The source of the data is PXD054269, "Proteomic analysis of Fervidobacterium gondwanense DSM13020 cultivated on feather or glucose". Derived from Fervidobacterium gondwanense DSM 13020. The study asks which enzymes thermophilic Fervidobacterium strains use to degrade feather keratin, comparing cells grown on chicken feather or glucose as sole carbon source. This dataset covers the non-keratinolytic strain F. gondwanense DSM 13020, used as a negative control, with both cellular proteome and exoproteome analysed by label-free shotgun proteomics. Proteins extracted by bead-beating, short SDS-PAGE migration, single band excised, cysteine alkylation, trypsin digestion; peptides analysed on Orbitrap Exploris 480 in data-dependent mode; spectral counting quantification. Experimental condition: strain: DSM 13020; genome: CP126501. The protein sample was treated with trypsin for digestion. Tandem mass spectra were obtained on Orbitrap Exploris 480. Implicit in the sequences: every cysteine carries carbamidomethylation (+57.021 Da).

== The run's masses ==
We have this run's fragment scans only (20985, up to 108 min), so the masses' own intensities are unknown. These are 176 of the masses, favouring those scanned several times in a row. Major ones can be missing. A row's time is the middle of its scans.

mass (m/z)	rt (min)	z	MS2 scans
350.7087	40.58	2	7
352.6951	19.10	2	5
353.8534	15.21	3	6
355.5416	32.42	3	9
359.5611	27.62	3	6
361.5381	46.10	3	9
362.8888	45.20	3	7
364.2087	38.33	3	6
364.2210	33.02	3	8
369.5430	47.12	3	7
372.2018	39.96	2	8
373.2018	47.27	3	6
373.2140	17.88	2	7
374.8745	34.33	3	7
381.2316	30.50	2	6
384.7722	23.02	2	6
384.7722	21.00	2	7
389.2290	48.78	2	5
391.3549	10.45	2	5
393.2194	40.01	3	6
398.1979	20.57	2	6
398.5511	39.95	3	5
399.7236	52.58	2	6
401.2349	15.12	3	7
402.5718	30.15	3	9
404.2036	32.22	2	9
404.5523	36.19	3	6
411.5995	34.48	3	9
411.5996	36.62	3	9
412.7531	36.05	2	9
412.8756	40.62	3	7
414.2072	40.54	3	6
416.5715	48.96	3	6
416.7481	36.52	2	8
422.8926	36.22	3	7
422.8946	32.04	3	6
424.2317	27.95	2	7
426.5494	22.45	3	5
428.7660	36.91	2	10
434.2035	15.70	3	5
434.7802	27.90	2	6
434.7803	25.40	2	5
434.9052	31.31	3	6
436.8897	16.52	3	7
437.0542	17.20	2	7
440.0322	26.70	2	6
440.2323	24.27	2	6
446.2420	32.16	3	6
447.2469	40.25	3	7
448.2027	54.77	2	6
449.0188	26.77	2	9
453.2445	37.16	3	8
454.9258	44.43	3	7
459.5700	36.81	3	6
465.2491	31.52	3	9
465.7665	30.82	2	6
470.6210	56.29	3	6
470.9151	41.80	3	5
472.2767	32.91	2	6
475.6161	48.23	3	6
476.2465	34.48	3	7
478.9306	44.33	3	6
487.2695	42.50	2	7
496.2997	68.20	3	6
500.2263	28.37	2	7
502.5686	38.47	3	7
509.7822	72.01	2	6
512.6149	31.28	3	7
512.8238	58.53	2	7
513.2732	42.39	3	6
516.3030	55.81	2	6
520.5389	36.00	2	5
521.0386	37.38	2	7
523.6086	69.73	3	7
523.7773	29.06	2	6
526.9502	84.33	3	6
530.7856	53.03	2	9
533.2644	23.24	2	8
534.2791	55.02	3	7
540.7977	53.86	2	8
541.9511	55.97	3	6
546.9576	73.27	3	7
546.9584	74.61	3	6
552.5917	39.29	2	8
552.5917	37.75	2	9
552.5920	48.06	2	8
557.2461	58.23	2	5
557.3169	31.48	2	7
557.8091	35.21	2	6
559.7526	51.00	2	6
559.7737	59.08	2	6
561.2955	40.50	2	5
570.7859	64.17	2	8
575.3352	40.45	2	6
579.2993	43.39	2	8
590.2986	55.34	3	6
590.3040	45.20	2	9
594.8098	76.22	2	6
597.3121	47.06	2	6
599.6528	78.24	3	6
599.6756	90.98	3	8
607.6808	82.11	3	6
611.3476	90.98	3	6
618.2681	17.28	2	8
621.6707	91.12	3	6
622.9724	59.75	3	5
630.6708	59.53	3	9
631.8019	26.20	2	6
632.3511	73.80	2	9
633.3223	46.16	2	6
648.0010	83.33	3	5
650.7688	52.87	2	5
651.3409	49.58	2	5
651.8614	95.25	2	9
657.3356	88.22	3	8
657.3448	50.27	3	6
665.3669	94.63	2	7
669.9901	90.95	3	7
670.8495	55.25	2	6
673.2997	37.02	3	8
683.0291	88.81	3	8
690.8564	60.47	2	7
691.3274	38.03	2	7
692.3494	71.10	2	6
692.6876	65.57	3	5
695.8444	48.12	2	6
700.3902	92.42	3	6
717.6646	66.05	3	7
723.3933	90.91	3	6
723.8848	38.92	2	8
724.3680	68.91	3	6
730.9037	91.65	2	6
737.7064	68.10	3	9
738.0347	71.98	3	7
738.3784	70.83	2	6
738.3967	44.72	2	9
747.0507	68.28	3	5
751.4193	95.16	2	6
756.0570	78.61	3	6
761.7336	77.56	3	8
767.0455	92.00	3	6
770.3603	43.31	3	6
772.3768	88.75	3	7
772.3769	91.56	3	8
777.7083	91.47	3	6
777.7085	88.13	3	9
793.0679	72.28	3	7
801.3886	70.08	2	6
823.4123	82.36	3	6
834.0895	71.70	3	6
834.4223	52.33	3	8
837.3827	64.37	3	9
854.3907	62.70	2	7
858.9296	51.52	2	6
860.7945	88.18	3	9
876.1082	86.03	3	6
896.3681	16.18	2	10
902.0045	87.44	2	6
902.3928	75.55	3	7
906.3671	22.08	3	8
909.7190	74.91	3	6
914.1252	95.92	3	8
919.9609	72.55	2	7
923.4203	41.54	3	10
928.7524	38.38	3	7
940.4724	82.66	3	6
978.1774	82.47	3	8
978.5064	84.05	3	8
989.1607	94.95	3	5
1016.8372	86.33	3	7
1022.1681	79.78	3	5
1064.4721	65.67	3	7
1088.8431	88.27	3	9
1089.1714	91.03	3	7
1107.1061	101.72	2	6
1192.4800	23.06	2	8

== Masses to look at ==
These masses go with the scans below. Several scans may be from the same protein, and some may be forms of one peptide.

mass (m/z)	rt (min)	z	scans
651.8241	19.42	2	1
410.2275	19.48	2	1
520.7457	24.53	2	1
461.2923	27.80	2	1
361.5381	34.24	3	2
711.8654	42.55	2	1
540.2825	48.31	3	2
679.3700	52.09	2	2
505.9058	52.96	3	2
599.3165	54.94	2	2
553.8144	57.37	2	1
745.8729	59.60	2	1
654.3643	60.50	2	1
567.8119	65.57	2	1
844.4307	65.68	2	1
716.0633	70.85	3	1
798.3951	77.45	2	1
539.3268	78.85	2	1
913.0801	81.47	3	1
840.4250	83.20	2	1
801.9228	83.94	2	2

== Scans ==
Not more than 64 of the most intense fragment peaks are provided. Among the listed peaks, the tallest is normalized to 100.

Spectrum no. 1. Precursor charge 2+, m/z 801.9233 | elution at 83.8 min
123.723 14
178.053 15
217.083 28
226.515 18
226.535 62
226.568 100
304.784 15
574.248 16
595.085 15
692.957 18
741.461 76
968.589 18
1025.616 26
Peak assignments: y(7) = 741.461, b(2) = 217.083, y(10) = 1025.616, y(9) = 968.589
Candidate: TDVDFGNLPPLSSIK
Posterior probability: 90%

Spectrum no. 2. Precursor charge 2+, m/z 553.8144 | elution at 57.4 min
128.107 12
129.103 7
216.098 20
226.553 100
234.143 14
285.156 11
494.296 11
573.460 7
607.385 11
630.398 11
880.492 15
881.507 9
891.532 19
Peak assignments: b(2) = 216.098, y(8) = 891.532, y(2) = 234.143, y(4) = 494.296, int GNI = 285.156, y(5) = 607.385, y(1)-H2O = 129.103
Candidate: SQGNIIFLSK
Posterior probability: 90%

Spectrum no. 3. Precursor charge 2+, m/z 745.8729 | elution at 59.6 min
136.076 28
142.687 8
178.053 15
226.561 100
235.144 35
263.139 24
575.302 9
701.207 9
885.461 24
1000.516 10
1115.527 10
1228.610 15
Peak assignments: a(2) = 235.144, immonium Y = 136.076, b(2) = 263.139, y(8) = 885.461, y(11) = 1228.610, y(10) = 1115.527, y(5) = 575.302
Candidate: VYLDDPNVGELEK
Posterior probability: 90%

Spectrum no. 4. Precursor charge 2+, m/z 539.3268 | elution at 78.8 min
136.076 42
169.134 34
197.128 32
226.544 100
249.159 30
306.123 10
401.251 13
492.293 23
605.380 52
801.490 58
Peak assignments: y(7) = 801.490, y(5) = 605.380, immonium Y = 136.076, int PV-CO = 169.134, int PV = 197.128, a(2) = 249.159, y(4) = 492.293, y(7)^2+ = 401.251
Candidate: YLPVIFVAR
Posterior probability: 90%

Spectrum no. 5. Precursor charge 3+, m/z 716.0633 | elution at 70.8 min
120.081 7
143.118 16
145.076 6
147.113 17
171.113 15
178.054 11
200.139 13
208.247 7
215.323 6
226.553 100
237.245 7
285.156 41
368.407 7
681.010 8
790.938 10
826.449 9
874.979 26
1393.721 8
Peak assignments: b(3) = 285.156, y(16)^2+ = 874.979, y(1) = 147.113, a(2) = 143.118, b(2) = 171.113, y(14)^2+ = 790.938, y(15)^2+ = 826.449
Candidate: GLNLPASTLNTEKGIEYVVK
Posterior probability: 90%

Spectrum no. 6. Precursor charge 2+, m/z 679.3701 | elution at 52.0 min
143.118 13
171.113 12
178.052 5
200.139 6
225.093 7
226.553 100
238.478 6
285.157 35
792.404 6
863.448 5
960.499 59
Peak assignments: y(9) = 960.499, b(3) = 285.157, a(2) = 143.118, b(2) = 171.113, y(7) = 792.404, y(8) = 863.448
Candidate: GLNLPASTLNTEK
Posterior probability: 90%

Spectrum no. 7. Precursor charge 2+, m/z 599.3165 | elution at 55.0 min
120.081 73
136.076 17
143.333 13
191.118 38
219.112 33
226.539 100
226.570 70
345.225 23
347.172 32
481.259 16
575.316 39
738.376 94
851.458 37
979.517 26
Peak assignments: y(6) = 738.376, immonium F = 120.081, y(5) = 575.316, a(2) = 191.118, y(7) = 851.458, b(2) = 219.112, b(3) = 347.172, y(8) = 979.517, y(3) = 345.225, immonium Y = 136.076, y(8)-H2O^2+ = 481.259
Candidate: FAQIYTEGLR
Posterior probability: 99%

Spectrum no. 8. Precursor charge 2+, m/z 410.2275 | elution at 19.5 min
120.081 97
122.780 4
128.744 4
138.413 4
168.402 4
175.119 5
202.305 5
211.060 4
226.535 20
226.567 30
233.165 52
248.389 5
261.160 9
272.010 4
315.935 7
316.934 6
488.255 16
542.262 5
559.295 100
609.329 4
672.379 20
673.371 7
Peak assignments: y(5) = 559.295, immonium F = 120.081, a(2) = 233.165, y(6) = 672.379, y(4) = 488.255, b(2) = 261.160, y(1) = 175.119
Candidate: FLANQAR
Posterior probability: 95%

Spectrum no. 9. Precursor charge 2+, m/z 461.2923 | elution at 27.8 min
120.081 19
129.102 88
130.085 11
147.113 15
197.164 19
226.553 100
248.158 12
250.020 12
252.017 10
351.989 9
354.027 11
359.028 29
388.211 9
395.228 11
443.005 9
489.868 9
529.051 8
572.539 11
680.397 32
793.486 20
Peak assignments: y(1)-H2O = 129.102, y(6) = 680.397, y(7) = 793.486, immonium F = 120.081, y(1) = 147.113, y(2) = 248.158, y(1)-NH3 = 130.085, y(3) = 395.228
Candidate: KILTAFTK
Posterior probability: 95%

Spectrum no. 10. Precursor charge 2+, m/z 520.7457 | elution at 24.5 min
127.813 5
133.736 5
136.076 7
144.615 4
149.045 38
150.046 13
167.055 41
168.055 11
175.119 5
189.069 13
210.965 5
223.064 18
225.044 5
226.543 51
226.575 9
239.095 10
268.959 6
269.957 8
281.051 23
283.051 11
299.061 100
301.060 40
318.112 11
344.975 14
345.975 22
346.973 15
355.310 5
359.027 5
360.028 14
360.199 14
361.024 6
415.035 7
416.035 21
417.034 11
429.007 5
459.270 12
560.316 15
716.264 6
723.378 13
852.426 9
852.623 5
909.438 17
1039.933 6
Peak assignments: y(8) = 909.438, y(5) = 560.316, y(3) = 360.199, b(2) = 189.069, y(6) = 723.378, y(4) = 459.270, b(3) = 318.112, y(7) = 852.426, immonium Y = 136.076, y(1) = 175.119
Candidate: MGEYTVGQR
Posterior probability: 99%

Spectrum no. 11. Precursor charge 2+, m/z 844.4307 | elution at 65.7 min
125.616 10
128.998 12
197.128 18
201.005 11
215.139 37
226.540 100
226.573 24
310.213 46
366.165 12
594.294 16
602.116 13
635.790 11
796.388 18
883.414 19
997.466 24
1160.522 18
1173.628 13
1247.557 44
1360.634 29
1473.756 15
Peak assignments: b(3)-H2O = 310.213, y(11) = 1247.557, b(2) = 215.139, y(12) = 1360.634, y(9) = 997.466, y(8) = 883.414, y(7) = 796.388, b(2)-H2O = 197.128, y(10) = 1160.522, y(5) = 594.294
Candidate: ITILSYNSTTGNFEK
Posterior probability: 99%

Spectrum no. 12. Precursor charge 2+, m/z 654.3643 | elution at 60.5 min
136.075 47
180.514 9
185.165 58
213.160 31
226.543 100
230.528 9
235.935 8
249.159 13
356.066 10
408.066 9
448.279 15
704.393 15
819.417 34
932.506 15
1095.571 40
Peak assignments: a(2) = 185.165, immonium Y = 136.075, y(10) = 1095.571, y(8) = 819.417, b(2) = 213.160, y(9) = 932.506, y(4) = 448.279, y(7) = 704.393
Candidate: LVYLDNAASTLK
Posterior probability: 90%

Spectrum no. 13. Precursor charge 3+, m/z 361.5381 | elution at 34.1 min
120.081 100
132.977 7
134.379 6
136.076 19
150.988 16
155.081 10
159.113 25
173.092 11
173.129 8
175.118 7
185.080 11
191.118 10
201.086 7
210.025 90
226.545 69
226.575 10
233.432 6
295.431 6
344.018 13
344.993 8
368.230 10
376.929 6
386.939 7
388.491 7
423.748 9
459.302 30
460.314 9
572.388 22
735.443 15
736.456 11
Peak assignments: immonium F = 120.081, y(4) = 459.302, y(5) = 572.388, immonium Y = 136.076, y(6) = 735.443, a(2) = 191.118, y(6)^2+ = 368.230, y(7)-H2O^2+ = 423.748, y(1) = 175.118
Candidate: FAEYLGVKR
Posterior probability: 99%

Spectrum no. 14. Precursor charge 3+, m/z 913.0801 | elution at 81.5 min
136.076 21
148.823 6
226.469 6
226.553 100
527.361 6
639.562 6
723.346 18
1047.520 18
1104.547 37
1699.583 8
Peak assignments: y(10) = 1104.547, immonium Y = 136.076, y(6) = 723.346, y(9) = 1047.520
Candidate: YLCECIDSGYVSSVGPNIGTFENR
Posterior probability: 60%

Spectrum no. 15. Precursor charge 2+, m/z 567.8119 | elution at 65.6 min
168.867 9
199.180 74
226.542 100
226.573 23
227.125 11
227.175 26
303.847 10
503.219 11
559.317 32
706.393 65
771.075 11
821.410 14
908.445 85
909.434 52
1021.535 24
Peak assignments: y(8) = 908.445, a(2) = 199.180, y(6) = 706.393, y(5) = 559.317, b(2) = 227.175, y(9) = 1021.535, y(7) = 821.410
Candidate: ILSDFPSLSR
Posterior probability: 99%

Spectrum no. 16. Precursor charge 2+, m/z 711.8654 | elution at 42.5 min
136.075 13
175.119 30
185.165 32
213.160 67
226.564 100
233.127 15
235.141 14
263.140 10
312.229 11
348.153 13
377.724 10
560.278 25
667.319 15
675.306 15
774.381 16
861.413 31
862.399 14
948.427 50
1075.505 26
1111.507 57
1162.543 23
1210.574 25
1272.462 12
Peak assignments: b(2) = 213.160, y(10) = 1111.507, a(2) = 185.165, y(8) = 861.413, y(1) = 175.119, y(11) = 1210.574, y(5) = 560.278, y(7) = 774.381, y(6) = 675.306, immonium Y = 136.075, b(3) = 312.229, int VY = 263.140
Candidate: LVVYSSVDEANAR
Posterior probability: 99%

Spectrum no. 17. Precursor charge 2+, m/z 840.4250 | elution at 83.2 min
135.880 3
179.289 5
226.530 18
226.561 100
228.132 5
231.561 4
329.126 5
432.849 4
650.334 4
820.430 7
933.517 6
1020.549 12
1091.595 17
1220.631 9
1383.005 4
Peak assignments: y(10) = 1091.595, y(9) = 1020.549, y(11) = 1220.631, y(7) = 820.430, y(8) = 933.517, b(3)-H2O = 329.126, y(5) = 650.334
Candidate: MTNLEASLGLAQFER
Posterior probability: 90%

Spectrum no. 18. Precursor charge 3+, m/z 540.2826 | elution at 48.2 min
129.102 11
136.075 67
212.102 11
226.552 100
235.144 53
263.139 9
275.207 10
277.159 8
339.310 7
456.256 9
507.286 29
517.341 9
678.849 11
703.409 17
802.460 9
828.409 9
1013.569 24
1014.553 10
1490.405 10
Compared with scan 3, this peptide measures about 128.09 Da heavier. Shared peaks include that scan's b(2). Moved by the same mass: scan 3's y(5) to 703.409 (y(6) here), y(8) to 1013.569 (y(9) here).
Peak assignments: immonium Y = 136.075, a(2) = 235.144, y(9)^2+ = 507.286, y(9) = 1013.569, y(6) = 703.409, y(1)-H2O = 129.102, int PN = 212.102, y(12)^2+ = 678.849, y(2) = 275.207, b(2) = 263.139, y(4) = 517.341, y(7) = 802.460
Candidate: VYLDDPNVGELEKK
Posterior probability: 90%

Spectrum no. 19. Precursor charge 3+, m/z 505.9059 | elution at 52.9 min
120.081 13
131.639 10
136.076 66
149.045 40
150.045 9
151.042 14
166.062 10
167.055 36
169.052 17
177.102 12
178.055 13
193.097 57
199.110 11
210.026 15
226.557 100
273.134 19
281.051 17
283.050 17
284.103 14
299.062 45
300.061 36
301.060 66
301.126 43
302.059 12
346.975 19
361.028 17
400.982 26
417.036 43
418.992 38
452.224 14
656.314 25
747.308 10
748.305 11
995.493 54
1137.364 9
Peak assignments: immonium Y = 136.076, a(2) = 193.097, y(8) = 995.493, y(5) = 656.314, y(3) = 452.224, immonium F = 120.081, b(6) = 747.308
Candidate: GYYHPEIGFNYR
Posterior probability: 90%

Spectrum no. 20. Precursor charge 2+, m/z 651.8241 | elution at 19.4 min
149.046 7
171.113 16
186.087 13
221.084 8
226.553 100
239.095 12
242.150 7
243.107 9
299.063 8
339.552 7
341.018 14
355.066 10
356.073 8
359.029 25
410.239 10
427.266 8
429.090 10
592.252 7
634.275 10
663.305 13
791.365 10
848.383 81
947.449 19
Peak assignments: y(8) = 848.383, y(9) = 947.449, b(2) = 171.113, y(6) = 663.305, y(7) = 791.365, int GAN = 243.107, b(3) = 242.150
Candidate: LGANVGQNTDSAR
Posterior probability: 99%

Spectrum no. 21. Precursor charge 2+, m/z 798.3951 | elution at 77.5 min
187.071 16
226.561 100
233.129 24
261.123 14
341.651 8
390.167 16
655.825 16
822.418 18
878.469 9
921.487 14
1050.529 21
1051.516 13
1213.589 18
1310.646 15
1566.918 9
Peak assignments: y(9) = 1050.529, y(7) = 822.418, y(10) = 1213.589, b(2) = 187.071, int PYE = 390.167, y(11)^2+ = 655.825, y(11) = 1310.646, y(8) = 921.487
Candidate: EGVPYEVACMSIIK
Posterior probability: 90%

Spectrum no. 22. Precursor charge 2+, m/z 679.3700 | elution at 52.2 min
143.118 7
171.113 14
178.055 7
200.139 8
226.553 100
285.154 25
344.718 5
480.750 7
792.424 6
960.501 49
Same precursor as scan 6 and at about the same time. Recurring here: scan 6's b(2), b(3) and y(9).
Peak assignments: y(9) = 960.501, b(3) = 285.154, b(2) = 171.113, y(9)^2+ = 480.750, a(2) = 143.118, y(7) = 792.424
Candidate: GLNLPASTLNTEK
Posterior probability: 90%

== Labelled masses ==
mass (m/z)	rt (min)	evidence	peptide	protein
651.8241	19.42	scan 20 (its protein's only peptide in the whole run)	LGANVGQNTDSAR	Tripartite ATP-independent transporter solute receptor, DctP family (A0A1M7RRX3) (rests on one peptide)
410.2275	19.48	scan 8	FLANQAR	Perosamine synthetase (A0A1M7RSJ3)
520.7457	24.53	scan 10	MGEYTVGQR	Outer membrane protein assembly factor BamB, contains PQQ-like beta-propeller repeat (A0A1M7RVC9)
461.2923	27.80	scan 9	KILTAFTK	Iron(III) transport system substrate-binding protein (A0A1M7SZ91)
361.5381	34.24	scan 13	FAEYLGVKR	Perosamine synthetase (A0A1M7RSJ3)
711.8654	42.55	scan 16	LVVYSSVDEANAR	Iron(III) transport system substrate-binding protein (A0A1M7SZ91)
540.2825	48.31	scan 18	VYLDDPNVGELEKK	Perosamine synthetase (A0A1M7RSJ3)
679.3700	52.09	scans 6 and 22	GLNLPASTLNTEK	Perosamine synthetase (A0A1M7RSJ3)
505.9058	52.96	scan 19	GYYHPEIGFNYR	Perosamine synthetase (A0A1M7RSJ3)
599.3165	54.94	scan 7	FAQIYTEGLR	Perosamine synthetase (A0A1M7RSJ3)
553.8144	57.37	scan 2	SQGNIIFLSK	Outer membrane protein assembly factor BamB, contains PQQ-like beta-propeller repeat (A0A1M7RVC9)
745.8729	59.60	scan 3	VYLDDPNVGELEK	Perosamine synthetase (A0A1M7RSJ3)
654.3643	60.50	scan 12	LVYLDNAASTLK	Cysteine desulfurase (A0A1M7SRQ8)
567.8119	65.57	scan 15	ILSDFPSLSR	Cysteine desulfurase (A0A1M7SRQ8)
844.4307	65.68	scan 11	ITILSYNSTTGNFEK	Outer membrane protein assembly factor BamB, contains PQQ-like beta-propeller repeat (A0A1M7RVC9)
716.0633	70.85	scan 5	GLNLPASTLNTEKGIEYVVK	Perosamine synthetase (A0A1M7RSJ3)
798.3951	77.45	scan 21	EGVPYEVACMSIIK	Iron(III) transport system substrate-binding protein (A0A1M7SZ91)
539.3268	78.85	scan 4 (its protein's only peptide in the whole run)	YLPVIFVAR	Peptide/nickel transport system substrate-binding protein (A0A1M7T323) (rests on one peptide)
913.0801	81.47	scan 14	YLCECIDSGYVSSVGPNIGTFENR (uncertain)	Perosamine synthetase (A0A1M7RSJ3), if the peptide is right
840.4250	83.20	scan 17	MTNLEASLGLAQFER	Perosamine synthetase (A0A1M7RSJ3)
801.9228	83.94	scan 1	TDVDFGNLPPLSSIK	Iron(III) transport system substrate-binding protein (A0A1M7SZ91)

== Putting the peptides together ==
- Scans 1, 9, 16 and 21: 4 peptides of Iron(III) transport system substrate-binding protein (SAMN02745226_01381, A0A1M7SZ91). These scans cover residues 25-45, 240-253 and 289-303 of its 330 residues.
- Scans 2, 10 and 11: 3 peptides of Outer membrane protein assembly factor BamB, contains PQQ-like beta-propeller repeat (SAMN02745226_00208, A0A1M7RVC9). These scans cover residues 57-66, 307-315 and 346-360 of its 901 residues.
- Scans 3, 5, 6, 7, 8, 13, 17, 18, 19 and 22: 9 peptides of Perosamine synthetase (SAMN02745226_00109, A0A1M7RSJ3). These scans cover residues 4-17, 42-50, 206-212, 217-243, 254-263 and 339-358 of its 364 residues. Scan 14 may belong here too.
- Scans 12 and 15: 2 peptides of Cysteine desulfurase (SAMN02745226_01191, A0A1M7SRQ8). These scans cover residues 14-23 and 30-41 of its 419 residues.